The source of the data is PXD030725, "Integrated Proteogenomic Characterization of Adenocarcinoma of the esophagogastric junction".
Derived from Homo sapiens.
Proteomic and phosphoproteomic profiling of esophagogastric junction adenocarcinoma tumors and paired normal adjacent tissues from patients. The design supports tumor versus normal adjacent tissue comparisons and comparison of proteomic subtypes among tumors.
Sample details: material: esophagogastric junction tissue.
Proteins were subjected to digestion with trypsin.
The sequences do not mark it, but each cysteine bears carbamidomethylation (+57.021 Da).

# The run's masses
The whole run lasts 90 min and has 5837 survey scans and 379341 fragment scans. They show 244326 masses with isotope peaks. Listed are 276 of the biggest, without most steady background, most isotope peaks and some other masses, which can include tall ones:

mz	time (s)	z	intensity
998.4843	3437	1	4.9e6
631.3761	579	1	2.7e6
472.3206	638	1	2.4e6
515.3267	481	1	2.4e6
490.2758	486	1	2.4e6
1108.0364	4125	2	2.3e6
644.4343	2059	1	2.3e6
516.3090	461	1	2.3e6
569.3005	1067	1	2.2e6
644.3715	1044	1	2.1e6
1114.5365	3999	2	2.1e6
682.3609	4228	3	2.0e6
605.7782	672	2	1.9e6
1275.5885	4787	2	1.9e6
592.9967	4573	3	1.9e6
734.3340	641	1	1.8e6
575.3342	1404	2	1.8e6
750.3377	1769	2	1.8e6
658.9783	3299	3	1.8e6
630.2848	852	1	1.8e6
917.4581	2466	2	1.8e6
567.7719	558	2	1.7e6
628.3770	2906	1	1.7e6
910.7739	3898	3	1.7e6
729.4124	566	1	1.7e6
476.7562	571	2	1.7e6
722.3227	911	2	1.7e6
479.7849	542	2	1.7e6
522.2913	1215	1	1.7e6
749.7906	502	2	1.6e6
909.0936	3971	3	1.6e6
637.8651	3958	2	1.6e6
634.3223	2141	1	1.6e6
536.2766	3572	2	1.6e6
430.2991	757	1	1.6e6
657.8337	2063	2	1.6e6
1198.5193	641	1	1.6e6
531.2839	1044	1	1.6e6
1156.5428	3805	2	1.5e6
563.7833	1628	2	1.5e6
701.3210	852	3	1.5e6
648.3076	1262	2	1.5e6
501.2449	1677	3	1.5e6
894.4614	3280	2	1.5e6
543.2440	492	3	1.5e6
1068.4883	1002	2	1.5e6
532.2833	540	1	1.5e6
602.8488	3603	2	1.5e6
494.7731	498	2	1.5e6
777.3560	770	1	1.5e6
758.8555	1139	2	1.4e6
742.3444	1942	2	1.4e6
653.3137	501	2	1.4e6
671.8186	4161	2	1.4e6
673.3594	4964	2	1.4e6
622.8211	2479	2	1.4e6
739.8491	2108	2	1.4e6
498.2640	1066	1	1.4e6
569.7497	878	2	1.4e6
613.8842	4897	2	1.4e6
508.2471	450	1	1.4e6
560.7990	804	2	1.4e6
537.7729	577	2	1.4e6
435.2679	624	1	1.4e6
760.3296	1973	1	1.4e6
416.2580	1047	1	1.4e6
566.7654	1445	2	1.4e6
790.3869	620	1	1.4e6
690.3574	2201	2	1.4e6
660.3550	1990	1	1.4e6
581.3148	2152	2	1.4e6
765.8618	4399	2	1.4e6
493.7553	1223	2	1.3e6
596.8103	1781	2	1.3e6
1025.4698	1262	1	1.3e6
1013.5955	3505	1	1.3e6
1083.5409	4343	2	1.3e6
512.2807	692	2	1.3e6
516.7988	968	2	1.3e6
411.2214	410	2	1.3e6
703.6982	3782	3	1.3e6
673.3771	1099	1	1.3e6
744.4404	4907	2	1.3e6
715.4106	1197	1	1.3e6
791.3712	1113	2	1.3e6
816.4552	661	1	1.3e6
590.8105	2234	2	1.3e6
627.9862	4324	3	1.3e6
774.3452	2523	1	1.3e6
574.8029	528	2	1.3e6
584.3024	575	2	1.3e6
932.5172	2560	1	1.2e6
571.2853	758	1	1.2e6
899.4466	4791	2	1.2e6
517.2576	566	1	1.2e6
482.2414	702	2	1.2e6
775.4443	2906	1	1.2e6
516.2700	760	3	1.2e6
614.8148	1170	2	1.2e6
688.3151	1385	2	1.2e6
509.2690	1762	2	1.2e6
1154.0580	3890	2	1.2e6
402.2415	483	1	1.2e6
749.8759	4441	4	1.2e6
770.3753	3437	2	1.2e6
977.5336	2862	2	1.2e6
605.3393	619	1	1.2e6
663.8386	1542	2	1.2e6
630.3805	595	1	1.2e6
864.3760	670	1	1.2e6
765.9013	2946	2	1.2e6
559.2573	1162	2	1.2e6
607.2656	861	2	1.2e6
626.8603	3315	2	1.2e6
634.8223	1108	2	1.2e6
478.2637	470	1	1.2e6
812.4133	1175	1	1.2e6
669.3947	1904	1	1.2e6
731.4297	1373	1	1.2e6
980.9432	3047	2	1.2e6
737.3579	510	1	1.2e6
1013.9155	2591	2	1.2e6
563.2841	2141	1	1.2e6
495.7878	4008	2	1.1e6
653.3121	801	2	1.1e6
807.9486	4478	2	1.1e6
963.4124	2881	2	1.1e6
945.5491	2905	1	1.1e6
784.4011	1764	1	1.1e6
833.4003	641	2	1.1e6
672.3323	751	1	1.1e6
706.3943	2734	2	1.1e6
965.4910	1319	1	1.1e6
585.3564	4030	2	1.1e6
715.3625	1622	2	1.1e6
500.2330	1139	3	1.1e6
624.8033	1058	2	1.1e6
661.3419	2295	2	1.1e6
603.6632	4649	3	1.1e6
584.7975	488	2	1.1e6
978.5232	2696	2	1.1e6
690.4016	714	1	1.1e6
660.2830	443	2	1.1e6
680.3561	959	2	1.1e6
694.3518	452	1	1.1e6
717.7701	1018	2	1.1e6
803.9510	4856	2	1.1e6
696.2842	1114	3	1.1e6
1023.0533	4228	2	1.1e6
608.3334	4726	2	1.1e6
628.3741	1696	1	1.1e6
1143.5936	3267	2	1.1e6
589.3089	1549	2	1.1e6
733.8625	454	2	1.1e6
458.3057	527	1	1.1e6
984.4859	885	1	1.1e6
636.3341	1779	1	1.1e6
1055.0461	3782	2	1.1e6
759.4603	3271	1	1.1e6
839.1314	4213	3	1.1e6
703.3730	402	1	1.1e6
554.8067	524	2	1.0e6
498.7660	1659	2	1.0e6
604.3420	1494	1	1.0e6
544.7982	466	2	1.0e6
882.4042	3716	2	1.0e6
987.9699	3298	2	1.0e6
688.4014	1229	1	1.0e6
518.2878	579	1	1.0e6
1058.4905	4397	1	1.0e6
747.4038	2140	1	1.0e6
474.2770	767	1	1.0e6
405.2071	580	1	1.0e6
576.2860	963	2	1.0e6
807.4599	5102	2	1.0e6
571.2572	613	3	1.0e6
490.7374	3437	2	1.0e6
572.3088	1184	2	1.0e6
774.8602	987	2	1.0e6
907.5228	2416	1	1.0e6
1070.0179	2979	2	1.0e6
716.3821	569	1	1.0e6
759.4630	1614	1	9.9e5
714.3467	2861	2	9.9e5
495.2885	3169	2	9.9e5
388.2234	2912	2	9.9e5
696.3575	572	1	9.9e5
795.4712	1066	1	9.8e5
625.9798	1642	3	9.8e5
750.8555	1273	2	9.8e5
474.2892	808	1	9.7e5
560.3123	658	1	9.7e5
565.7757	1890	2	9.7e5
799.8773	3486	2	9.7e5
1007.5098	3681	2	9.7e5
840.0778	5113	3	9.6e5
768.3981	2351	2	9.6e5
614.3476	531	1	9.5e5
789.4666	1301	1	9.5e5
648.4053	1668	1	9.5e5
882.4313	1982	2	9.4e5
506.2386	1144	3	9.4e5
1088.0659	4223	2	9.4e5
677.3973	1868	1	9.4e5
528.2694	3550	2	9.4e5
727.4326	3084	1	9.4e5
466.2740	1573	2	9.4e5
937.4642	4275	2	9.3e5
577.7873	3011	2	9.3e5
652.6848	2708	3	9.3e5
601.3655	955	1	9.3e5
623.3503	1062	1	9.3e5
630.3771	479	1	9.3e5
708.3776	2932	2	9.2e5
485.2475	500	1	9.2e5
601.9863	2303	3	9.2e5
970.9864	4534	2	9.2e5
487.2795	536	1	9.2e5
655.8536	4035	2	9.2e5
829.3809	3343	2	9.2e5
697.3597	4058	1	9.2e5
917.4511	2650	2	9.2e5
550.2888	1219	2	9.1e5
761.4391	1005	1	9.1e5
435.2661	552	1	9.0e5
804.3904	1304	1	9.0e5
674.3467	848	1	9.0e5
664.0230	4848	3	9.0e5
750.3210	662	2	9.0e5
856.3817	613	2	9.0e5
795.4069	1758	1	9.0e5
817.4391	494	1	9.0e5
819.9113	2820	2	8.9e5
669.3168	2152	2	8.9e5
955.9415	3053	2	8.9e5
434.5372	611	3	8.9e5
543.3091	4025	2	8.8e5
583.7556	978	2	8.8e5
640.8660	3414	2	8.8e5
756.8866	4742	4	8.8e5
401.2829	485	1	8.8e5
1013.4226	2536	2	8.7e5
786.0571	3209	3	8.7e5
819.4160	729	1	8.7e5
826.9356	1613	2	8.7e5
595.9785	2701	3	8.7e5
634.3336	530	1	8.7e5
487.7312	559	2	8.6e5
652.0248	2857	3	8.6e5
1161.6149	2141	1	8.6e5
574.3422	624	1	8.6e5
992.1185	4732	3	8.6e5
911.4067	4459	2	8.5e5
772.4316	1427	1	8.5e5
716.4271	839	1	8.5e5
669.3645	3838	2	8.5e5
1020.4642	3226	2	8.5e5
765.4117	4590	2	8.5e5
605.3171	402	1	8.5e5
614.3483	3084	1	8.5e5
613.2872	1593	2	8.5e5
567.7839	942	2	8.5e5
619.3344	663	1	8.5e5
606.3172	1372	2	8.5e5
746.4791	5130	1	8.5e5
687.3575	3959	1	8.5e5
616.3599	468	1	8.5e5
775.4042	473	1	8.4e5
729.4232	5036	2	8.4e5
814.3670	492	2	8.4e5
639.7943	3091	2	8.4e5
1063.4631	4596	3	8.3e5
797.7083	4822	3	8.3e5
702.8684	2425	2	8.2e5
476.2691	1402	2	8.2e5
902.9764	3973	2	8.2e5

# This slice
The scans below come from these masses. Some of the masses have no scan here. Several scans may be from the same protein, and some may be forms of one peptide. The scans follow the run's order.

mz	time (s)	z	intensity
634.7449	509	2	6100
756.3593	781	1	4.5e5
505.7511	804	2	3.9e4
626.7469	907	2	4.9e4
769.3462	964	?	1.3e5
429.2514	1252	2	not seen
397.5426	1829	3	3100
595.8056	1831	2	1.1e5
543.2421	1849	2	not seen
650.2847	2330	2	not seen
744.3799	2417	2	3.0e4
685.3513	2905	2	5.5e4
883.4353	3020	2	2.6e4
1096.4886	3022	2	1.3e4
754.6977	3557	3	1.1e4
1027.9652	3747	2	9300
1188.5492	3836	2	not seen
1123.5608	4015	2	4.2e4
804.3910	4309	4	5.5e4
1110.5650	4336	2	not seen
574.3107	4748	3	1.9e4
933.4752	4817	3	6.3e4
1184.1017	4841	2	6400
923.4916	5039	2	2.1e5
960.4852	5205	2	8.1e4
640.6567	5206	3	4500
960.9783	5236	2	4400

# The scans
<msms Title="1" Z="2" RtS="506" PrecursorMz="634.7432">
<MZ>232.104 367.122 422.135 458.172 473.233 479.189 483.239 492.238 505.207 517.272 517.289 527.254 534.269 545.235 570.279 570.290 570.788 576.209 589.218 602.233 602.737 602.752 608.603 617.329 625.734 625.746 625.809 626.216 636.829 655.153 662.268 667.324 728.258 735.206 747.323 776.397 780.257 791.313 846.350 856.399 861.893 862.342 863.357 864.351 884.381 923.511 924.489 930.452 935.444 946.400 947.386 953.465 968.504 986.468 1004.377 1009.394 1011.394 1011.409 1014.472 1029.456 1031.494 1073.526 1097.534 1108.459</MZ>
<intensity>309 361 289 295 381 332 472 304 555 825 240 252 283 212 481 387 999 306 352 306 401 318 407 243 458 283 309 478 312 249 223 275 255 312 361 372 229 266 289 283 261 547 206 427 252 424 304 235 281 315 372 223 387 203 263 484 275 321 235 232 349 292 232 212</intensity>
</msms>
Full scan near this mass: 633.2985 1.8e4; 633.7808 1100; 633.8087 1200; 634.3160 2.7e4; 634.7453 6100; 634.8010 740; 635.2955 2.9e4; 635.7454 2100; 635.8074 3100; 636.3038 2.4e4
Fragment annotation:
m/z 517.27: y4
m/z 747.32: y6 +DD
m/z 862.34: y7 +D
m/z 1009.39: y8 +M[+15.9949]
m/z 505.21: y8 2+
m/z 1108.46: y9 +V
m/z 458.17: b4-CH4SO
m/z 602.75: parent-CH4SO 2+
m/z 625.75: parent-H2O 2+
Peptide candidates: {"CVM[+15.9949]DDDNEVR": 0.99}
From: Coatomer subunit gamma-1 (COPG1, Q9Y678)

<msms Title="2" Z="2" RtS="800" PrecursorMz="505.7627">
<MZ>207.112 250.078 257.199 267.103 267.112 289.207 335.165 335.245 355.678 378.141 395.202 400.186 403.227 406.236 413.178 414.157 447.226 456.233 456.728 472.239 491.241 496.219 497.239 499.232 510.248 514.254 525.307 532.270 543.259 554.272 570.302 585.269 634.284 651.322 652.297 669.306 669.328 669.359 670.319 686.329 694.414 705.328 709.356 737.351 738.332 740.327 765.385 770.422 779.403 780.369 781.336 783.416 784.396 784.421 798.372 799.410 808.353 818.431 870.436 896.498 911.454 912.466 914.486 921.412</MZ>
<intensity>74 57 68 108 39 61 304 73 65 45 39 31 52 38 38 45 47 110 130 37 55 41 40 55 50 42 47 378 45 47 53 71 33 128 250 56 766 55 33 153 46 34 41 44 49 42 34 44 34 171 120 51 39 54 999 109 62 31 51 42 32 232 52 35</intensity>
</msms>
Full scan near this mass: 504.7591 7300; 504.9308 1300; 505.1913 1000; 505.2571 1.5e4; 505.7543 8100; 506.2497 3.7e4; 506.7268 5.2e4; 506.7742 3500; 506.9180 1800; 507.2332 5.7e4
Fragment annotation:
m/z 403.23: y3 +EVR
m/z 532.27: y4 +E
m/z 669.33: y5 +H
m/z 335.17: y5 2+
m/z 798.37: y6 +E
m/z 911.45: y7 +L
m/z 456.23: y7 2+
m/z 737.35: b6
m/z 514.25: y4-H2O
m/z 651.32: y5-H2O
m/z 652.30: y5-NH3
m/z 781.34: y6-NH3
m/z 447.23: y7-H2O 2+
Peptide candidates: {"VLEHEEVR": 0.99}
From: Coatomer subunit gamma-1 (COPG1, Q9Y678)

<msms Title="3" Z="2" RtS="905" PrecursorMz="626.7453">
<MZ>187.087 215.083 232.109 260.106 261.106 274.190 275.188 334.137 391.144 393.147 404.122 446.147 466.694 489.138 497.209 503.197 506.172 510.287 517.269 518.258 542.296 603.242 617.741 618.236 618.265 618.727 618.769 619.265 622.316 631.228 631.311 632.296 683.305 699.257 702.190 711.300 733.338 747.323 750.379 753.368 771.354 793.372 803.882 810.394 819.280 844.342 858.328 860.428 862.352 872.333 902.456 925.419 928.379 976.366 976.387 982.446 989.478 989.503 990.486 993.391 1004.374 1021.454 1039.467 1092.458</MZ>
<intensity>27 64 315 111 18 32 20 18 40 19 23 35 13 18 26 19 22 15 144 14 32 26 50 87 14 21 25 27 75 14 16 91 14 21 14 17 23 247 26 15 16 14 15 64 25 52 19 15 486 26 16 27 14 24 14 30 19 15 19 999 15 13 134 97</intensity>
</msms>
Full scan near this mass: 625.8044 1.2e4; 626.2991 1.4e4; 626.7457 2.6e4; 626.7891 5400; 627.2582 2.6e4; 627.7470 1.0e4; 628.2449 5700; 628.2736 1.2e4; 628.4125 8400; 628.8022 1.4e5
Against scan 1, this peptide measures about 16.00 Da lighter. Shared peaks include that scan's y4, y6 and y7. Shifted by that mass: that scan's y8 to 993.39, y9 to 1092.46.
Fragment annotation:
m/z 274.19: y2 +VR
m/z 517.27: y4 +NE
m/z 632.30: y5 +D
m/z 747.32: y6 +D
m/z 862.35: y7 +D
m/z 993.39: y8 +M
m/z 1092.46: y9 +V
m/z 260.11: b2 +CV
m/z 391.14: b3 +M
m/z 506.17: b4 +D
m/z 844.34: y7-H2O
m/z 976.37: y8-NH3
m/z 232.11: a2
m/z 617.74: parent-H2O 2+
m/z 618.24: parent-NH3 2+
Peptide candidates: {"CVMDDDNEVR": 0.99}
From: Coatomer subunit gamma-1 (COPG1, Q9Y678)

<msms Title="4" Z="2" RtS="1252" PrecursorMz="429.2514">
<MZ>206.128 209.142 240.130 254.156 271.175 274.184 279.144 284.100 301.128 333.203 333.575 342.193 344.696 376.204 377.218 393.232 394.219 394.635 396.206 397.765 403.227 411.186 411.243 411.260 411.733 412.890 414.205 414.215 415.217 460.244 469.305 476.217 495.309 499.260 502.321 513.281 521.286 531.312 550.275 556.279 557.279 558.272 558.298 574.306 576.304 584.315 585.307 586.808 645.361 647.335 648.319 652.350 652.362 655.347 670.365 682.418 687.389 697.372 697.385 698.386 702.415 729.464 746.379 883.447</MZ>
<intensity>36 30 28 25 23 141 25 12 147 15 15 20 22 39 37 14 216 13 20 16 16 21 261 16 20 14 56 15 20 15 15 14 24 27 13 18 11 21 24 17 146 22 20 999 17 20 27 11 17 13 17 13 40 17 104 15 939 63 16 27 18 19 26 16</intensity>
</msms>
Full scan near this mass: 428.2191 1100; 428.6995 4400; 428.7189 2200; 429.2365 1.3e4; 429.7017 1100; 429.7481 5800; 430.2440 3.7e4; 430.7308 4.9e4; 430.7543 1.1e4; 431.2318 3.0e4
Fragment annotation:
m/z 274.18: y2 +VR
m/z 411.24: y3 +H
m/z 574.31: y4 +Y
m/z 687.39: y5 +L
m/z 584.32: b5
m/z 342.19: b6 2+ +V
m/z 393.23: y3-H2O
m/z 394.22: y3-NH3
m/z 557.28: y4-NH3
m/z 279.14: y4-NH3 2+
m/z 670.37: y5-NH3
m/z 301.13: int(YH)
m/z 513.28: int(LYHV)
Peptide candidates: {"GLLYHVR": 0.99}
From: Coatomer subunit gamma-1 (COPG1, Q9Y678)

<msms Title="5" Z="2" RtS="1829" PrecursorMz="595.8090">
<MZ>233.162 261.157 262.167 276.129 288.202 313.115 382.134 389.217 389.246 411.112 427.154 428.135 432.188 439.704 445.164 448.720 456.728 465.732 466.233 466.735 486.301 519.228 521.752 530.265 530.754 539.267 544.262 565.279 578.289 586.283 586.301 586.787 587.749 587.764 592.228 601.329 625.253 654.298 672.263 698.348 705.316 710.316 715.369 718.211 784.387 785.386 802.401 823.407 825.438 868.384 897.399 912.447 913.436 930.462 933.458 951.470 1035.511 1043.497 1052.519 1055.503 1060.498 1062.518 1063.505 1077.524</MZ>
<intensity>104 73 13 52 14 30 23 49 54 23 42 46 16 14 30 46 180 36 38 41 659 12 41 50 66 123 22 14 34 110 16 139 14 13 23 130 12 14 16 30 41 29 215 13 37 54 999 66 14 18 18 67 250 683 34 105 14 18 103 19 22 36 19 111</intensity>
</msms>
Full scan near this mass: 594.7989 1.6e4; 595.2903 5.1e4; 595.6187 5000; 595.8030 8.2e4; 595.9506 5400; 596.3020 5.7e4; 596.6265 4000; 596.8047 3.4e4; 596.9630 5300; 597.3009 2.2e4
Fragment annotation:
m/z 288.20: y2 +LR
m/z 389.25: y3 +T
m/z 486.30: y4 +P
m/z 601.33: y5 +D
m/z 715.37: y6 +N
m/z 802.40: y7 +S
m/z 930.46: y8 +Q
m/z 465.73: y8 2+
m/z 1077.52: y9 +F
m/z 539.27: y9 2+
m/z 261.16: b2 +LF
m/z 389.22: b3 +Q
m/z 705.32: b6 +SND
m/z 698.35: y6-NH3
m/z 784.39: y7-H2O
m/z 912.45: y8-H2O
m/z 913.44: y8-NH3
m/z 456.73: y8-H2O 2+
m/z 1060.50: y9-NH3
m/z 530.27: y9-H2O 2+
m/z 530.75: y9-NH3 2+
m/z 233.16: a2
m/z 445.16: int(QSND)
m/z 466.23: y8 2+ 13C
m/z 466.74: y8 2+ 13C2
Peptide candidates: {"LFQSNDPTLR": 0.99}
From: Coatomer subunit gamma-1 (COPG1, Q9Y678)

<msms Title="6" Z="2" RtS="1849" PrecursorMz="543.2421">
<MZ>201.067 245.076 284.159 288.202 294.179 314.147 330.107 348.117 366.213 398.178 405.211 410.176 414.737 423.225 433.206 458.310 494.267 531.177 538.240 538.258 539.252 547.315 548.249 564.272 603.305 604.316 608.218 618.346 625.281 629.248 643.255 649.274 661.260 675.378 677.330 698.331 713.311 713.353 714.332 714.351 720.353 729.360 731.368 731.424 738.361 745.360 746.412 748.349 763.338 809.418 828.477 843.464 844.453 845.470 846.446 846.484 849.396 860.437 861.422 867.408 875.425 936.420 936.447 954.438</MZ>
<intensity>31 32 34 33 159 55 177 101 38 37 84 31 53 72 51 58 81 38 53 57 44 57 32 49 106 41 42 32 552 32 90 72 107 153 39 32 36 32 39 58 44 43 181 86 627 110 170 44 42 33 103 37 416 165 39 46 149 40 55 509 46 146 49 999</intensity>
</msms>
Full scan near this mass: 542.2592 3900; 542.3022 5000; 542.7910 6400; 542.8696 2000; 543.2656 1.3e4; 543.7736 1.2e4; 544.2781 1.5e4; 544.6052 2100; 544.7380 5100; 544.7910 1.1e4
Fragment annotation:
m/z 294.18: y2 +FK
m/z 423.23: y3 +E
m/z 538.26: y4 +D
m/z 625.28: y5 +S
m/z 738.36: y6 +I
m/z 867.41: y7 +E
m/z 954.44: y8 +S
m/z 348.12: b3 +MSE
m/z 548.25: b5 +IS
m/z 405.21: y3-H2O
m/z 720.35: y6-H2O
m/z 849.40: y7-H2O
m/z 936.42: y8-H2O
m/z 201.07: b2-H2O
m/z 330.11: b3-H2O
m/z 245.08: int(DE)
Peptide candidates: {"MSEISDEFK": 0.99}
From: Coatomer subunit gamma-1 (COPG1, Q9Y678)

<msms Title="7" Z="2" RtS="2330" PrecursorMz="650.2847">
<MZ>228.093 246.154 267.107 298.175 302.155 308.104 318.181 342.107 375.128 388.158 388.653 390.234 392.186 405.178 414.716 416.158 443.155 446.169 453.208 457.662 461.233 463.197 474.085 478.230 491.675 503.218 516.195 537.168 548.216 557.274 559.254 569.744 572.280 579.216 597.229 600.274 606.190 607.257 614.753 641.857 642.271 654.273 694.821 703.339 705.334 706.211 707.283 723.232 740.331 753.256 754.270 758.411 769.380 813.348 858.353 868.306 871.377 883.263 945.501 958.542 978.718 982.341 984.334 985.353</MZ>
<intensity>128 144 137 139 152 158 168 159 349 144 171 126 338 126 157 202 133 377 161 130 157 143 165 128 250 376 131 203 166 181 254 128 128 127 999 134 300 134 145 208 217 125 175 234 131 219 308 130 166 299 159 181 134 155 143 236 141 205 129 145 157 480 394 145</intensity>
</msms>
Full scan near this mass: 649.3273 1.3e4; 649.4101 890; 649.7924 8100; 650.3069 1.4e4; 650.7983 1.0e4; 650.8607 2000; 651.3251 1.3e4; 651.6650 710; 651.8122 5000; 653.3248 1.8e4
Fragment annotation:
m/z 342.11: y2 +CY
m/z 443.16: y3 +T
m/z 597.23: y5 +PG
m/z 298.18: b3 +SLP
m/z 461.23: b4 +Y
m/z 703.34: b6 +NQ
m/z 579.22: y5-H2O
m/z 707.28: y6-H2O
m/z 985.35: y8-NH3
m/z 557.27: b5-H2O
m/z 416.16: int(PGTC)
m/z 503.22: int(PYNQ)
m/z 600.27: int(PYNQP)
Peptide candidates: {"SLPYNQPGTCY": 0.98}
From: Coatomer subunit gamma-1 (COPG1, Q9Y678)

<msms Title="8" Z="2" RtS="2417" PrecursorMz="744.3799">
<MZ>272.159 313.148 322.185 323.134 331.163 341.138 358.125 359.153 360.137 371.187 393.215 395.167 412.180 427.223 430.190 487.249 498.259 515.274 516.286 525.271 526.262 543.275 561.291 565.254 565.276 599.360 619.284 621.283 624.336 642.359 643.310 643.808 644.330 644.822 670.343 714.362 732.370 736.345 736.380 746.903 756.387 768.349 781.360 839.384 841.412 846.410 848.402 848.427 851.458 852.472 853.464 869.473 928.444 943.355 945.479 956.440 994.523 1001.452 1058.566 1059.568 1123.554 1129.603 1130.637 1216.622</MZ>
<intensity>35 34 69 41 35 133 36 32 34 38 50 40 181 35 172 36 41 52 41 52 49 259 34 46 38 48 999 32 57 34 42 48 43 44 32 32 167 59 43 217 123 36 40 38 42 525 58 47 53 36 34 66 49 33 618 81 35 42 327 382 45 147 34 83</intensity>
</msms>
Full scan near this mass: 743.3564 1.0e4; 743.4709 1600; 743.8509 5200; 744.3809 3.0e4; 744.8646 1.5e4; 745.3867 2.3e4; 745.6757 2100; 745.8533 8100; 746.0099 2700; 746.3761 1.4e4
Fragment annotation:
m/z 619.28: y6
m/z 732.37: y7 +L
m/z 846.41: y8 +N
m/z 945.48: y9 +V
m/z 1058.57: y10 +I
m/z 1129.60: y11 +A
m/z 1216.62: y12 +S
m/z 644.33: y13 2+ +A
m/z 359.15: b4
m/z 430.19: b5 +A
m/z 543.28: b6 +I
m/z 756.39: b8 +VN
m/z 869.47: b9 +L
m/z 714.36: y7-H2O
m/z 928.44: y9-NH3
m/z 412.18: b5-H2O
m/z 525.27: b6-H2O
m/z 624.34: b7-H2O
m/z 851.46: b9-H2O
m/z 272.16: int(SAI)
m/z 1059.57: y10 13C
Peptide candidates: {"EAASAIVNLPGCSAK": 0.99}
From: Coatomer subunit gamma-1 (COPG1, Q9Y678)

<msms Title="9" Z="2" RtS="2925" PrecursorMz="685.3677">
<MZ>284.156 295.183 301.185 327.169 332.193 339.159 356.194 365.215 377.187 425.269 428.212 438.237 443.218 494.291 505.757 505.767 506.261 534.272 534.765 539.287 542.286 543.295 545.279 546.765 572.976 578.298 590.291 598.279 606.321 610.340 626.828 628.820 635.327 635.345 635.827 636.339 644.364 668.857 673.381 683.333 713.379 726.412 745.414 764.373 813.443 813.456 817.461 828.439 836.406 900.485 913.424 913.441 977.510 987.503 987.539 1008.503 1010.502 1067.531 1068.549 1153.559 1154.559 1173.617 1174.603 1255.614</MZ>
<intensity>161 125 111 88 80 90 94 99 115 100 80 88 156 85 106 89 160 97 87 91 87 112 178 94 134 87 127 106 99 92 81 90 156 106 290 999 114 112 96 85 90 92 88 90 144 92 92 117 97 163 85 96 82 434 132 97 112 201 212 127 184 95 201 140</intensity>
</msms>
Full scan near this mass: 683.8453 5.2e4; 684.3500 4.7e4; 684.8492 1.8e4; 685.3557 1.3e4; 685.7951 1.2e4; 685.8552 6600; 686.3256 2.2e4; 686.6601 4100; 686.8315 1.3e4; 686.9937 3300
Fragment annotation:
m/z 356.19: y3 +SLH
m/z 443.22: y4 +S
m/z 542.29: y5 +V
m/z 726.41: y7 +AL
m/z 813.44: y8 +S
m/z 900.49: y9 +S
m/z 987.50: y10 +S
m/z 1173.62: y12 +SV
m/z 635.83: y13 2+ +P
m/z 284.16: b3 +VPS
m/z 828.44: b9
m/z 1068.55: y11-H2O
m/z 578.30: y12-H2O 2+
m/z 626.83: y13-H2O 2+
m/z 365.22: b4-H2O
m/z 539.29: b6-H2O
Peptide candidates: {"VPSVSSSALVSSLH": 0.99}
From: Coatomer subunit gamma-1 (COPG1, Q9Y678)

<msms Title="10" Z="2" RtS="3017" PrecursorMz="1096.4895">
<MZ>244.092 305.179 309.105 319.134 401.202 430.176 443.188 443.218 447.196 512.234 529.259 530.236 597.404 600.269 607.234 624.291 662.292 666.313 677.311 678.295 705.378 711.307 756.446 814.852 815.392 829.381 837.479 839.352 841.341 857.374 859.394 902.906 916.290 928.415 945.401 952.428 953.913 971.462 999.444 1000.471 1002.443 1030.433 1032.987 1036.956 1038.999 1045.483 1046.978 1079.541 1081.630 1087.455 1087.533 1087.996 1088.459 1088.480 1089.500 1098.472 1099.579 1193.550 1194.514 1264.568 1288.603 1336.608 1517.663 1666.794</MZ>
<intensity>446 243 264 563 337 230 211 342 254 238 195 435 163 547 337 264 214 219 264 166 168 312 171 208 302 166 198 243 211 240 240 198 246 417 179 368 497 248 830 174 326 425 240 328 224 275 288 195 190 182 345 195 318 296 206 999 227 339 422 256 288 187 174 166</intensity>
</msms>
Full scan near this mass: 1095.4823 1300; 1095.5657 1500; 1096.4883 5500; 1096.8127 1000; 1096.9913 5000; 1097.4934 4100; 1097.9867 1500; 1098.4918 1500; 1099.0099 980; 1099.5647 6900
Fragment annotation:
m/z 319.13: y2 +YH
m/z 447.20: y3 +Q
m/z 677.31: y5 +MV
m/z 1264.57: y11
m/z 953.91: y17 2+
m/z 600.27: b5
m/z 857.37: b7 +QE
m/z 928.42: b8 +A
m/z 999.44: b9 +A
m/z 430.18: y3-NH3
m/z 1002.44: y8-NH3
m/z 1088.48: y9-H2O
m/z 945.40: y17-NH3 2+
m/z 711.31: b6-NH3
m/z 839.35: b7-H2O
m/z 829.38: a7
m/z 1088.00: parent-NH3 2+
m/z 443.19: int(NEAQ)
Peptide candidates: {"WVNEAQEAASSDNIMVQYH": 0.75}
From: Coatomer subunit gamma-1 (COPG1, Q9Y678), if the peptide is right

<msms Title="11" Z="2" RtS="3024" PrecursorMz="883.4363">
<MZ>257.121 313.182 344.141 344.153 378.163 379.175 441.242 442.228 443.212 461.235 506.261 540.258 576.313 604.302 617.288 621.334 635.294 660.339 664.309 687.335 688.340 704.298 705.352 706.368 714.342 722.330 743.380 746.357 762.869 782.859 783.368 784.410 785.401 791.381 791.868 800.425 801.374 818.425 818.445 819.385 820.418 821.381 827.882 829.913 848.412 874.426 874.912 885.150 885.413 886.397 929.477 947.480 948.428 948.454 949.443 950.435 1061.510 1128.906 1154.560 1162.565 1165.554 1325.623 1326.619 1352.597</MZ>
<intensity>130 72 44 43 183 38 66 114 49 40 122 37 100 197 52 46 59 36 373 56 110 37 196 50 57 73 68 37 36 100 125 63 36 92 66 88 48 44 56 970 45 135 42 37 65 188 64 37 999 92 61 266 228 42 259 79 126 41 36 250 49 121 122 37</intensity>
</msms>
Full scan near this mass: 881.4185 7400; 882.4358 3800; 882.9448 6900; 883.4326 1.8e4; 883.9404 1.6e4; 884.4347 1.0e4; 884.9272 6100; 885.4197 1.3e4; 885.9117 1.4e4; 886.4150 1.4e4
Fragment annotation:
m/z 378.16: y3 +PFD
m/z 506.26: y4 +K
m/z 635.29: y5 +E
m/z 722.33: y6 +S
m/z 819.39: y7 +P
m/z 948.43: y8 +E
m/z 1061.51: y9 +L
m/z 1162.57: y10 +T
m/z 1325.62: y11 +Y
m/z 791.38: y13 2+ +QQ
m/z 313.18: b3 +ALQ
m/z 441.24: b4 +Q
m/z 604.30: b5 +Y
m/z 705.35: b6 +T
m/z 818.45: b7 +L
m/z 947.48: b8 +E
m/z 743.38: b13 2+
m/z 617.29: y5-H2O
m/z 801.37: y7-H2O
m/z 782.86: y13-NH3 2+
m/z 687.34: b6-H2O
m/z 688.34: b6-NH3
m/z 800.43: b7-H2O
m/z 929.48: b8-H2O
m/z 576.31: a5
m/z 874.43: parent-H2O 2+
m/z 874.91: parent-NH3 2+
m/z 442.23: int(PSEK)
m/z 783.37: y13-NH3 2+ 13C
m/z 1326.62: y11 13C
Peptide candidates: {"ALQQYTLEPSEKPFD": 0.99}
From: Coatomer subunit gamma-1 (COPG1, Q9Y678)

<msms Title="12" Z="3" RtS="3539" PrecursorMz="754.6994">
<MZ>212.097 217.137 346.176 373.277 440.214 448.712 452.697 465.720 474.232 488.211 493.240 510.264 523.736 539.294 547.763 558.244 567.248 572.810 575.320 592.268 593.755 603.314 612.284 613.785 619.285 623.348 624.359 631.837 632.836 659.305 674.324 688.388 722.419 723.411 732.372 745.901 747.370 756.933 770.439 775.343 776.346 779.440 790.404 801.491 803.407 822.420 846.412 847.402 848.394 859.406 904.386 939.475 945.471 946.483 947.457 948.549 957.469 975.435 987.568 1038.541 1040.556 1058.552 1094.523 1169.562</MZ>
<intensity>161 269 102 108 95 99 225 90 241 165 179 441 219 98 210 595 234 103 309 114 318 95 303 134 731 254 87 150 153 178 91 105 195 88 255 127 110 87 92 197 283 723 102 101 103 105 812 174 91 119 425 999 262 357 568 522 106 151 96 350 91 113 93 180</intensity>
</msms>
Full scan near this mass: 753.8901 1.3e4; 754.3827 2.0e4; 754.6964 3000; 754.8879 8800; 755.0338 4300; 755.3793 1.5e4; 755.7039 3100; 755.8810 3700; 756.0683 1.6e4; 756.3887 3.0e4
Against scan 8, the neutral mass is about 774.33 Da heavier. The peaks in common include scan 8's y6, y7, y8, y9 and y10.
Fragment annotation:
m/z 619.29: y6
m/z 732.37: y7 +L
m/z 846.41: y8 +N
m/z 945.47: y9 +V
m/z 1058.55: y10 +I
m/z 612.28: b5
m/z 775.34: b6 +Y
m/z 904.39: b7 +E
m/z 452.70: b7 2+
m/z 975.44: b8 +A
m/z 488.21: b8 2+
m/z 523.74: b9 2+ +A
m/z 567.25: b10 2+ +S
m/z 659.31: b12 2+ +AI
m/z 822.42: b15 2+ +VNL
m/z 1040.56: y10-H2O
m/z 558.24: b10-H2O 2+
m/z 593.76: b11-H2O 2+
m/z 346.18: int(M[+15.9949]VV)
Peptide candidates: {"HEM[+15.9949]VVYEAASAIVNLPGCSAK": 0.99}
From: Coatomer subunit gamma-1 (COPG1, Q9Y678)
Another precursor seems to contribute: QYKPSASNAFMVCGVLYATR, 3+, precursor 755.03. Ions: y4 510.26, y5 623.35, y6 722.42, y7 779.44, y8 939.48, b9 947.46, y9 1038.54, b10 1094.52

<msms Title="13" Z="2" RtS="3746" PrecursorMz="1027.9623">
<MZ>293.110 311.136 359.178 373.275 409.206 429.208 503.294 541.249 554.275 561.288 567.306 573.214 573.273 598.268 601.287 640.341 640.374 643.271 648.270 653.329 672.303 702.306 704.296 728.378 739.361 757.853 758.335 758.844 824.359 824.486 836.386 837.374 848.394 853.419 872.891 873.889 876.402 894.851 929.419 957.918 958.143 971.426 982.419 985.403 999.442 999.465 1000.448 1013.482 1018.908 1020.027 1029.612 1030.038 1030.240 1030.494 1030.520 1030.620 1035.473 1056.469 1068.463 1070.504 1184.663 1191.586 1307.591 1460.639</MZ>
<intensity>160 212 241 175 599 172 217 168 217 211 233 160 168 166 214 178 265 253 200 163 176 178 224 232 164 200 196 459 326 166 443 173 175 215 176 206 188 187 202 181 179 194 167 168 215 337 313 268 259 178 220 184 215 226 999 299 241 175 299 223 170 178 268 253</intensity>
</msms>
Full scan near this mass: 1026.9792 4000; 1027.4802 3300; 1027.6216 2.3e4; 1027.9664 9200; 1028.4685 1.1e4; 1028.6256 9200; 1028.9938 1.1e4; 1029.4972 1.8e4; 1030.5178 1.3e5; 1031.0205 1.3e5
Fragment annotation:
m/z 409.21: y3 +VQY
m/z 653.33: y5 +IM
m/z 1056.47: y9
m/z 999.44: b9
m/z 293.11: y2-NH3
m/z 982.42: b9-NH3
m/z 1068.46: b10-H2O
Peptide candidates: {"WVNEAQEAASSDNIMVQY": 0.55}
From: Coatomer subunit gamma-1 (COPG1, Q9Y678), if the peptide is right

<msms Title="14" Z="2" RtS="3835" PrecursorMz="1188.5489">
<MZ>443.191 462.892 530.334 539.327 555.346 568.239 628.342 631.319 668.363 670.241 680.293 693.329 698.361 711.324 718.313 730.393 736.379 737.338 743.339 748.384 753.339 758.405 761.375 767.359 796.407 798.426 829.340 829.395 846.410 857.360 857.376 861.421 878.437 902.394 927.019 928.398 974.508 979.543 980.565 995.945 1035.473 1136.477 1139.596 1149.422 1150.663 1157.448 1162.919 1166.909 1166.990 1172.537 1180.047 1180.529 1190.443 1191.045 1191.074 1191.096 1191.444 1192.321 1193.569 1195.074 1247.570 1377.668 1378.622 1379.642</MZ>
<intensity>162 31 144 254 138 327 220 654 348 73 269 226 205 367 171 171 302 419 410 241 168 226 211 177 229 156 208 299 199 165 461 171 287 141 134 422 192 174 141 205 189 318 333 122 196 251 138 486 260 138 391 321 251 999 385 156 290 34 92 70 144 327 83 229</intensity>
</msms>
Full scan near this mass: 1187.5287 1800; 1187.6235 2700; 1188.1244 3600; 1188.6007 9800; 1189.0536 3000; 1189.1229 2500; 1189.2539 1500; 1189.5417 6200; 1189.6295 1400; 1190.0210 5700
Fragment annotation:
m/z 631.32: y5
m/z 730.39: y6 +V
m/z 861.42: y7 +M
m/z 974.51: y8 +I
m/z 1377.67: y12
m/z 857.38: b7
m/z 928.40: b8 +A
m/z 711.32: b6-NH3
m/z 1180.05: parent-NH3 2+
Peptide candidates: {"WVNEAQEAASSDNIMVQYHAL": 0.75}
From: Coatomer subunit gamma-1 (COPG1, Q9Y678), if the peptide is right

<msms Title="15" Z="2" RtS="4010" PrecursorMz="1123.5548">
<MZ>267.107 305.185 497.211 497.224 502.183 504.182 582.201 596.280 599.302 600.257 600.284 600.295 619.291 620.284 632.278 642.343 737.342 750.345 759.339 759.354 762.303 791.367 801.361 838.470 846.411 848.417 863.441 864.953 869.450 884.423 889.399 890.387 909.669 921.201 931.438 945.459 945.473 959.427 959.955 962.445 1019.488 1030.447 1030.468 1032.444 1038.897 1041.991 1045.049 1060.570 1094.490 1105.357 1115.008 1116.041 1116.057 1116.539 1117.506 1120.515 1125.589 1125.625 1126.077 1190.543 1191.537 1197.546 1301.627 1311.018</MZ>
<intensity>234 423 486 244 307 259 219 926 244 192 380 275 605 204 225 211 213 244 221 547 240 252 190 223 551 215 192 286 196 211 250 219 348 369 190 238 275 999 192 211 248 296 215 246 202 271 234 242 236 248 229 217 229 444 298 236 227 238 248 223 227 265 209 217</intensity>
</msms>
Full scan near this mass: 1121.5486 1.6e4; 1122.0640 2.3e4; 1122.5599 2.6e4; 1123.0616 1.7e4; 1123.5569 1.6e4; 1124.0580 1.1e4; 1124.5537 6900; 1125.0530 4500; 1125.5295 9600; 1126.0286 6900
Relative to scan 12, the neutral mass is about 15.98 Da lighter. The peaks in common include that scan's y6, y8 and y9. Moved by the same mass: that scan's b6 to 759.35.
Fragment annotation:
m/z 305.19: y3 +SAK
m/z 619.29: y6 +PGC
m/z 846.41: y8 +NL
m/z 945.47: y9 +V
m/z 267.11: b2 +HE
m/z 497.22: b4 +MV
m/z 596.28: b5 +V
m/z 759.35: b6 +Y
m/z 959.43: b8 +EA
m/z 1030.47: b9 +A
m/z 1117.51: b10 +S
m/z 1301.63: b12 +AI
m/z 962.45: b18-H2O 2+
m/z 1041.99: b20-NH3 2+
m/z 931.44: a8
Peptide candidates: {"HEMVVYEAASAIVNLPGCSAK": 0.99}
From: Coatomer subunit gamma-1 (COPG1, Q9Y678)

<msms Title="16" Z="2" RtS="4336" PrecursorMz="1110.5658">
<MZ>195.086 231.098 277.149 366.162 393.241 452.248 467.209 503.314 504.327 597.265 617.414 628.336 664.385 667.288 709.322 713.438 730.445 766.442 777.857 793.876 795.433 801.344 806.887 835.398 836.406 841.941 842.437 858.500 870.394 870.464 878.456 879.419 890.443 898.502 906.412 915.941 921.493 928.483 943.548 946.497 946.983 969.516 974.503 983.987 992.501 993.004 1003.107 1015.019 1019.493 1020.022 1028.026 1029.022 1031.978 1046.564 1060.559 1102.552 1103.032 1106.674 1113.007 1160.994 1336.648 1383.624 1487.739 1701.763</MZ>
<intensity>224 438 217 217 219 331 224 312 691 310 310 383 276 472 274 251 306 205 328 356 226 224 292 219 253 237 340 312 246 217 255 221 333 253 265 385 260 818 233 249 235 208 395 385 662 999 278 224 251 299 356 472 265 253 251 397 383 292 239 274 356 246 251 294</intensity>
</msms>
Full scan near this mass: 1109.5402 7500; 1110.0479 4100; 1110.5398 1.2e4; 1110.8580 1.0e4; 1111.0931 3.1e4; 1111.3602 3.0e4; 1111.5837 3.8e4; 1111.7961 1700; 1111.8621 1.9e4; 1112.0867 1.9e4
Fragment annotation:
m/z 366.16: y3 +EAF
m/z 467.21: y4 +T
m/z 667.29: y6 +EA
m/z 915.94: y17 2+
m/z 503.31: b4
m/z 730.45: b6 +IN
m/z 858.50: b7 +Q
m/z 841.94: b15 2+
m/z 992.50: b18 2+ +ATE
m/z 1028.03: b19 2+ +A
m/z 898.50: b8-NH3
m/z 983.99: b18-NH3 2+
m/z 1019.49: b19-NH3 2+
m/z 842.44: b15 2+ 13C
m/z 993.00: b18 2+ 13C
Peptide candidates: {"ILYLINQGEHLGTTEATEAF": 0.99}
From: Coatomer subunit gamma-1 (COPG1, Q9Y678)

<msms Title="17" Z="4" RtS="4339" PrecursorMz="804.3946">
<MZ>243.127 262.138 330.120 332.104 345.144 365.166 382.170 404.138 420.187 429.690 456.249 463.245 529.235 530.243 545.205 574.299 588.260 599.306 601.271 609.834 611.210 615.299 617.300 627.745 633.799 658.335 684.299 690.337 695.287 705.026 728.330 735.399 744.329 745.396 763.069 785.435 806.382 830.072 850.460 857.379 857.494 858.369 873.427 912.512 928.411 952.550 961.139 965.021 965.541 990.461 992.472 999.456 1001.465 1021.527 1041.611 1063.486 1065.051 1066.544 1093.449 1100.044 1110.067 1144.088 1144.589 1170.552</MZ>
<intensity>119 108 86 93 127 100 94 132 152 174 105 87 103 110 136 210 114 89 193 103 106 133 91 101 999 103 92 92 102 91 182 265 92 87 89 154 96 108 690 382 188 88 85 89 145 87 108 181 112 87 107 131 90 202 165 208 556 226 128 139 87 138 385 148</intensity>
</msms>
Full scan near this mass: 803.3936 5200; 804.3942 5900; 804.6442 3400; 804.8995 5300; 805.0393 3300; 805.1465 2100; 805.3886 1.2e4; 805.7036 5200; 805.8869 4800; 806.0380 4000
Fragment annotation:
m/z 574.30: y4
m/z 857.49: y7 +GLL
m/z 1041.61: y9 +AL
m/z 735.40: y12 2+ +QYH
m/z 850.46: y14 2+ +MV
m/z 1021.53: y17 2+ +DNI
m/z 1065.05: y18 2+ +S
m/z 1144.09: y20 2+ +AS
m/z 763.07: y20 3+
m/z 529.24: b4
m/z 728.33: b6 +AQ
m/z 857.38: b7 +E
m/z 928.41: b8 +A
m/z 999.46: b9 +A
m/z 1100.04: y19-NH3 2+
m/z 1170.55: b21-H2O 2+
m/z 404.14: int(SSDN)
Peptide candidates: {"WVNEAQEAASSDNIMVQYHALGLLYHVR": 0.90}
From: Coatomer subunit gamma-1 (COPG1, Q9Y678)

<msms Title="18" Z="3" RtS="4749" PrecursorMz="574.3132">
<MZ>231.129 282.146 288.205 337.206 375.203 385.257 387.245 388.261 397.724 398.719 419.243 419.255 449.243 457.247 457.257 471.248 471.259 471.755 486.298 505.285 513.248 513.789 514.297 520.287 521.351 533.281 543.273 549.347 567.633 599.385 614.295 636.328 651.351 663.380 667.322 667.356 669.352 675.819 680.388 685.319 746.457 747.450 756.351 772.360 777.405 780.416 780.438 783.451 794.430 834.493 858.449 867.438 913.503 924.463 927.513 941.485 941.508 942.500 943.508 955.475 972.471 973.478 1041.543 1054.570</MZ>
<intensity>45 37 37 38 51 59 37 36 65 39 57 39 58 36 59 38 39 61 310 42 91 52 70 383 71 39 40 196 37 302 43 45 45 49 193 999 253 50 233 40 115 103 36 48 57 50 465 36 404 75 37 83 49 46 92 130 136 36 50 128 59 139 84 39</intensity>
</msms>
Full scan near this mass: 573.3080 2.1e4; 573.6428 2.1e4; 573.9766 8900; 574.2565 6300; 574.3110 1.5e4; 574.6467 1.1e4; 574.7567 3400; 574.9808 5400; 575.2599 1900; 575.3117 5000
Fragment annotation:
m/z 288.21: y2 +LR
m/z 419.24: y3 +M
m/z 520.29: y4 +T
m/z 667.36: y5 +F
m/z 780.44: y6 +L
m/z 927.51: y7 +F
m/z 1041.54: y8 +N
m/z 549.35: b5
m/z 680.39: b6 +M
m/z 794.43: b7 +N
m/z 397.72: b7 2+
m/z 941.51: b8 +F
m/z 471.26: b8 2+
m/z 1054.57: b9 +L
m/z 777.41: b7-NH3
m/z 924.46: b8-NH3
m/z 521.35: a5
m/z 913.50: a8
m/z 375.20: int(NFL)
Peptide candidates: {"KHAVLMNFLFTMLR": 0.99}
From: Coatomer subunit gamma-1 (COPG1, Q9Y678)
Another precursor seems to contribute: DFIHTASISFLTPLR, 3+, precursor 573.31. Ions: y4 486.30, y5 599.39, y6 746.46, b7 772.36, b9 972.47

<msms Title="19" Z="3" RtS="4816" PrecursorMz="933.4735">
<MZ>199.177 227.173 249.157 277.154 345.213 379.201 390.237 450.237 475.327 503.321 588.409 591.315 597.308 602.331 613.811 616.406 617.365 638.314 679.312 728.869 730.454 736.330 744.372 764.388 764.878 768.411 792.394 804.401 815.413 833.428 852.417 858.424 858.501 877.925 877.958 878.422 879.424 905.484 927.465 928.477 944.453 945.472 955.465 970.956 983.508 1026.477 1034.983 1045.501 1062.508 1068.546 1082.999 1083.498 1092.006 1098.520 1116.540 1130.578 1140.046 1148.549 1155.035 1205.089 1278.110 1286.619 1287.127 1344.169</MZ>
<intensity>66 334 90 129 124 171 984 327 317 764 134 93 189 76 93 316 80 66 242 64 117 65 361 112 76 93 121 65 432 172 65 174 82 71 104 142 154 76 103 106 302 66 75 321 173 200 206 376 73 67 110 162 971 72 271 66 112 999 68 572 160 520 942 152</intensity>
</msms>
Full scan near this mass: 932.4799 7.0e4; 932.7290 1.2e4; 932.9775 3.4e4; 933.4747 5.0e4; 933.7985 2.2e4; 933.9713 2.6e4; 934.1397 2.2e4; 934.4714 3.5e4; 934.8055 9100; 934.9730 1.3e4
Relative to scan 16, the neutral mass is about 578.28 Da heavier. Shared peaks include that scan's b4, b6 and b7. Shifted by that mass, divided by the ion's charge: scan 16's y3 to 944.45 (y8 here), y4 to 1045.50 (y9 here), y17 2+ to 1205.09 (y22 2+ here).
Fragment annotation:
m/z 379.20: y3 +MTK
m/z 450.24: y4 +A
m/z 597.31: y5 +F
m/z 744.37: y6 +F
m/z 815.41: y7 +A
m/z 944.45: y8 +E
m/z 1045.50: y9 +T
m/z 1116.54: y10 +A
m/z 877.93: y16 2+
m/z 970.96: y18 2+ +GE
m/z 1034.98: y19 2+ +Q
m/z 1092.01: y20 2+ +N
m/z 1148.55: y21 2+ +I
m/z 1205.09: y22 2+ +L
m/z 1286.62: y23 2+ +Y
m/z 227.17: b2 +IL
m/z 390.24: b3 +Y
m/z 503.32: b4 +L
m/z 616.41: b5 +I
m/z 730.45: b6 +N
m/z 858.50: b7 +Q
m/z 591.32: b10 2+ +GEH
m/z 1098.52: y10-H2O
m/z 1026.48: y19-NH3 2+
m/z 1083.00: y20-H2O 2+
m/z 1083.50: y20-NH3 2+
m/z 1140.05: y21-NH3 2+
m/z 1278.11: y23-NH3 2+
m/z 768.41: b14-H2O 2+
m/z 833.43: b15-NH3 2+
m/z 983.51: b18-H2O 2+
m/z 199.18: a2
m/z 475.33: a4
m/z 588.41: a5
m/z 927.47: parent-H2O 3+
m/z 277.15: int(LY)
m/z 878.42: y16 2+ 13C
m/z 1287.13: y23 2+ 13C
Peptide candidates: {"ILYLINQGEHLGTTEATEAFFAMTK": 0.99}
From: Coatomer subunit gamma-1 (COPG1, Q9Y678)

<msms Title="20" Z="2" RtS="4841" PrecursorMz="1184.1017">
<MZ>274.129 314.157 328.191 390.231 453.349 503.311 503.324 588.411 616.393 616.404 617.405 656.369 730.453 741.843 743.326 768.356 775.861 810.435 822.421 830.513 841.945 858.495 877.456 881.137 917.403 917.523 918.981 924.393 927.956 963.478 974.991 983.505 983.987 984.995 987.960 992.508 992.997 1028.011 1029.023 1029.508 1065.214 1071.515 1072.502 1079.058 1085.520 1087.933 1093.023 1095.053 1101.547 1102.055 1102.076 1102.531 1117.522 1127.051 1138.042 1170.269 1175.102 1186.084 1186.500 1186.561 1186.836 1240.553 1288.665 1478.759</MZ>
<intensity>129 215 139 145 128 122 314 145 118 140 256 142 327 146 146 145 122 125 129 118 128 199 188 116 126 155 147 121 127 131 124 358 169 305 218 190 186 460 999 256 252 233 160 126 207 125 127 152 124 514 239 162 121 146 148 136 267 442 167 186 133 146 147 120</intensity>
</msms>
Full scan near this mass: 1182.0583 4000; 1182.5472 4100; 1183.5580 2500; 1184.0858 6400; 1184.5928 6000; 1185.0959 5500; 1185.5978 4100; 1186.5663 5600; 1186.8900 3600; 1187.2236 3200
Against scan 16, the neutral mass is about 147.07 Da heavier. The peaks in common include that scan's b4, b6, b7, b15 2+, b18 2+ and b19 2+.
Fragment annotation:
m/z 1186.56: y11
m/z 390.23: b3 +ILY
m/z 503.32: b4 +L
m/z 616.40: b5 +I
m/z 730.45: b6 +N
m/z 858.50: b7 +Q
m/z 841.95: b15 2+
m/z 877.46: b16 2+ +A
m/z 992.51: b18 2+ +TE
m/z 1028.01: b19 2+ +A
m/z 1101.55: b20 2+ +F
m/z 918.98: b17-H2O 2+
m/z 983.51: b18-H2O 2+
m/z 983.99: b18-NH3 2+
m/z 1093.02: b20-NH3 2+
m/z 588.41: a5
m/z 830.51: a7
m/z 1175.10: parent-H2O 2+
Peptide candidates: {"ILYLINQGEHLGTTEATEAFF": 0.99}
From: Coatomer subunit gamma-1 (COPG1, Q9Y678)

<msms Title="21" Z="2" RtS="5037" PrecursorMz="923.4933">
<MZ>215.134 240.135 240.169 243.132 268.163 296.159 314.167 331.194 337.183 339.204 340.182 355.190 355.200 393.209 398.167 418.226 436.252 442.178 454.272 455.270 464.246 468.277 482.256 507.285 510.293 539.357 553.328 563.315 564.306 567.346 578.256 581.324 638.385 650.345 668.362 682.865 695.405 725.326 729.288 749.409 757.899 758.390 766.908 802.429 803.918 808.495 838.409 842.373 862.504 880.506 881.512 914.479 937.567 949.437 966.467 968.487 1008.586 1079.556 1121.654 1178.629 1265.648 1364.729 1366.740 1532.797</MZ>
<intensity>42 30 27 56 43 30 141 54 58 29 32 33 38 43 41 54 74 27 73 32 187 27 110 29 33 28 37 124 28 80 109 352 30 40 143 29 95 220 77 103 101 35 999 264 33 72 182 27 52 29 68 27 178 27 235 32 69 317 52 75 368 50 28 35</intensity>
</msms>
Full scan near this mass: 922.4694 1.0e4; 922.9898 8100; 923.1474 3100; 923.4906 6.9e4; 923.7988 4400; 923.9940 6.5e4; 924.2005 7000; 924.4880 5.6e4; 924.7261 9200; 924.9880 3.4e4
Fragment annotation:
m/z 331.19: y3 +SPK
m/z 418.23: y4 +S
m/z 578.26: y5 +C
m/z 725.33: y6 +F
m/z 838.41: y7 +L
m/z 966.47: y8 +Q
m/z 1079.56: y9 +L
m/z 1178.63: y10 +V
m/z 1265.65: y11 +S
m/z 1364.73: y12 +V
m/z 682.87: y12 2+
m/z 1532.80: y14 +PA
m/z 766.91: y14 2+
m/z 802.43: y15 2+ +A
m/z 243.13: b2 +EL
m/z 314.17: b3 +A
m/z 482.26: b5 +PA
m/z 581.32: b6 +V
m/z 668.36: b7 +S
m/z 880.51: b9 +VL
m/z 1008.59: b10 +Q
m/z 1121.65: b11 +L
m/z 949.44: y8-NH3
m/z 757.90: y14-H2O 2+
m/z 758.39: y14-NH3 2+
m/z 296.16: b3-H2O
m/z 393.21: b4-H2O
m/z 464.25: b5-H2O
m/z 563.32: b6-H2O
m/z 650.35: b7-H2O
m/z 749.41: b8-H2O
m/z 862.50: b9-H2O
m/z 553.33: a6
m/z 914.48: parent-H2O 2+
m/z 240.14: int(APA)
m/z 268.16: int(PAV)
m/z 339.20: int(APAV)
m/z 567.35: int(PAVSVL)
Peptide candidates: {"ELAPAVSVLQLFCSSPK": 0.99}
From: Coatomer subunit gamma-1 (COPG1, Q9Y678) (or a close relative)

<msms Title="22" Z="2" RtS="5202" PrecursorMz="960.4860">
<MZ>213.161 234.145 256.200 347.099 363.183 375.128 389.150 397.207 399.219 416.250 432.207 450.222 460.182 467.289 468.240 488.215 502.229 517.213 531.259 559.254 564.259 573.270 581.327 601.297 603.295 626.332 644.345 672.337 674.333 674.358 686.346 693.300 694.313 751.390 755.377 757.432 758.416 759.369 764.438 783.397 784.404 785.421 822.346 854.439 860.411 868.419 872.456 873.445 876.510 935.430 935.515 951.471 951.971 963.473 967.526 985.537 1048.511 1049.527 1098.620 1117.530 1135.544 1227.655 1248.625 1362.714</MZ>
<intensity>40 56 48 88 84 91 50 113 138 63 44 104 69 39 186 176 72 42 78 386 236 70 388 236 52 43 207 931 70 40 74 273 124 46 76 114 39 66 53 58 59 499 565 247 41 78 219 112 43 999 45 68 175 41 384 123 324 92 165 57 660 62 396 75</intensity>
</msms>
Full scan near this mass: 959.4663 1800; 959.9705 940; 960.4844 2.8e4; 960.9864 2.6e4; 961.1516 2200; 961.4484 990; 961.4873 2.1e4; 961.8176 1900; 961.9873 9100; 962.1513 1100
Fragment annotation:
m/z 234.15: y2 +SK
m/z 363.18: y3 +E
m/z 450.22: y4 +S
m/z 564.26: y5 +N
m/z 693.30: y6 +E
m/z 822.35: y7 +E
m/z 935.43: y8 +I
m/z 1048.51: y9 +I
m/z 1135.54: y10 +S
m/z 1248.63: y11 +I
m/z 868.42: y15 2+
m/z 399.22: b4
m/z 559.25: b5 +C
m/z 672.34: b6 +I
m/z 785.42: b7 +I
m/z 872.46: b8 +S
m/z 985.54: b9 +I
m/z 1098.62: b10 +I
m/z 1227.66: b11 +E
m/z 432.21: y4-H2O
m/z 1117.53: y10-H2O
m/z 854.44: b8-H2O
m/z 967.53: b9-H2O
m/z 256.20: a3
m/z 531.26: a5
m/z 644.35: a6
m/z 951.47: parent-H2O 2+
m/z 951.97: parent-NH3 2+
m/z 213.16: int(IV)
m/z 389.15: int(DCI)
m/z 488.22: int(IVDC)
m/z 502.23: int(DCII)
Peptide candidates: {"AIVDCIISIIEENSESK": 0.99}
From: Coatomer subunit gamma-1 (COPG1, Q9Y678)

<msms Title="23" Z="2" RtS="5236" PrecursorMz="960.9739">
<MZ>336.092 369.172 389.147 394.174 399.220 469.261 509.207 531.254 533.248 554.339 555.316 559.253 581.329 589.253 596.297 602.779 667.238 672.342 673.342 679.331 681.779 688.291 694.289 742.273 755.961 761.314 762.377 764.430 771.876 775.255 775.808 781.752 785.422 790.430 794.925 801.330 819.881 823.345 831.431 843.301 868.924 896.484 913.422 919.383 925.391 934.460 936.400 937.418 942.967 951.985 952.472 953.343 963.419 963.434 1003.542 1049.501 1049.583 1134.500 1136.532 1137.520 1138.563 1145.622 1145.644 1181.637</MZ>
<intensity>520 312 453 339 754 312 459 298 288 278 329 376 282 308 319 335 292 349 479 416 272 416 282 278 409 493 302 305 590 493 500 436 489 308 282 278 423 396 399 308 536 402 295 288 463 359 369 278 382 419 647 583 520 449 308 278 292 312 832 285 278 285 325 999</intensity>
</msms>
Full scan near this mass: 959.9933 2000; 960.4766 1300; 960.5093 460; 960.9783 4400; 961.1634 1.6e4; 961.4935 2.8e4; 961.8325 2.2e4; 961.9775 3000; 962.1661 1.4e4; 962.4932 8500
Compared with scan 22, the neutral mass is about 0.98 Da heavier. The peaks in common include scan 22's b4, b5, b6 and b7. Moved by the same mass, divided by the ion's charge: scan 22's y6 to 694.29, y8 to 936.40, y9 to 1049.50, y10 to 1136.53, y15 2+ to 868.92.
Fragment annotation:
m/z 694.29: y6
m/z 823.35: y7 +E
m/z 936.40: y8 +I
m/z 1049.50: y9 +I
m/z 1136.53: y10 +S
m/z 868.92: y15 2+
m/z 399.22: b4
m/z 559.25: b5 +C
m/z 672.34: b6 +I
m/z 785.42: b7 +I
m/z 919.38: y8-NH3
m/z 673.34: y12-NH3 2+
m/z 951.99: parent-H2O 2+
m/z 952.47: parent-NH3 2+
m/z 389.15: int(DCI)
Peptide candidates: {"AIVDCIISIIEEN[+0.9840]SESK": 0.75}
From: Coatomer subunit gamma-1 (COPG1, Q9Y678), if the peptide is right

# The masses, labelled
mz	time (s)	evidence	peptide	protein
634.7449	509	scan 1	CVM[+15.9949]DDDNEVR	COPG1
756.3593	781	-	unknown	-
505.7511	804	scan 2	VLEHEEVR	COPG1
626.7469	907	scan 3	CVMDDDNEVR	COPG1
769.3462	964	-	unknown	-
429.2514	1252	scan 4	GLLYHVR	COPG1
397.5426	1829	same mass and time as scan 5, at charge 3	LFQSNDPTLR	COPG1
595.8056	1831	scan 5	LFQSNDPTLR	COPG1
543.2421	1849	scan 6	MSEISDEFK	COPG1
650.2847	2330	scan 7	SLPYNQPGTCY	COPG1
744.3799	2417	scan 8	EAASAIVNLPGCSAK	COPG1
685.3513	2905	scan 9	VPSVSSSALVSSLH	COPG1
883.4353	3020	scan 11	ALQQYTLEPSEKPFD	COPG1
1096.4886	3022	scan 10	WVNEAQEAASSDNIMVQYH (uncertain)	COPG1, if the peptide is right
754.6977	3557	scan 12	HEM[+15.9949]VVYEAASAIVNLPGCSAK	COPG1
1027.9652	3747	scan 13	WVNEAQEAASSDNIMVQY (uncertain)	COPG1, if the peptide is right
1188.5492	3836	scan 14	WVNEAQEAASSDNIMVQYHAL (uncertain)	COPG1, if the peptide is right
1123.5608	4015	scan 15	HEMVVYEAASAIVNLPGCSAK	COPG1
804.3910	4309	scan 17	WVNEAQEAASSDNIMVQYHALGLLYHVR	COPG1
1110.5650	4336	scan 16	ILYLINQGEHLGTTEATEAF	COPG1
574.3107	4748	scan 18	KHAVLMNFLFTMLR	COPG1
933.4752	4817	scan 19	ILYLINQGEHLGTTEATEAFFAMTK	COPG1
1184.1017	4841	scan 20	ILYLINQGEHLGTTEATEAFF	COPG1
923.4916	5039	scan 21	ELAPAVSVLQLFCSSPK	COPG1 (or a close relative)
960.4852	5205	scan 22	AIVDCIISIIEENSESK	COPG1
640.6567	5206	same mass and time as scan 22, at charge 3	AIVDCIISIIEENSESK	COPG1
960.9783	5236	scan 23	AIVDCIISIIEEN[+0.9840]SESK (uncertain)	COPG1, if the peptide is right

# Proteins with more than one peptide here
- Scans 1, 2, 3, 4, 5, 6, 7, 8, 9, 11, 12, 15, 16, 17, 18, 19, 20, 21 and 22: 17 peptides of Coatomer subunit gamma-1 (COPG1, Q9Y678). These scans cover residues 51-85, 152-165, 177-204, 263-300, 368-376, 393-406, 416-432, 481-488, 516-525, 561-575 and 697-707 of its 874 residues. 1 of the peptides could also come from a close relative. Scans 10, 13, 14 and 23 may belong here too.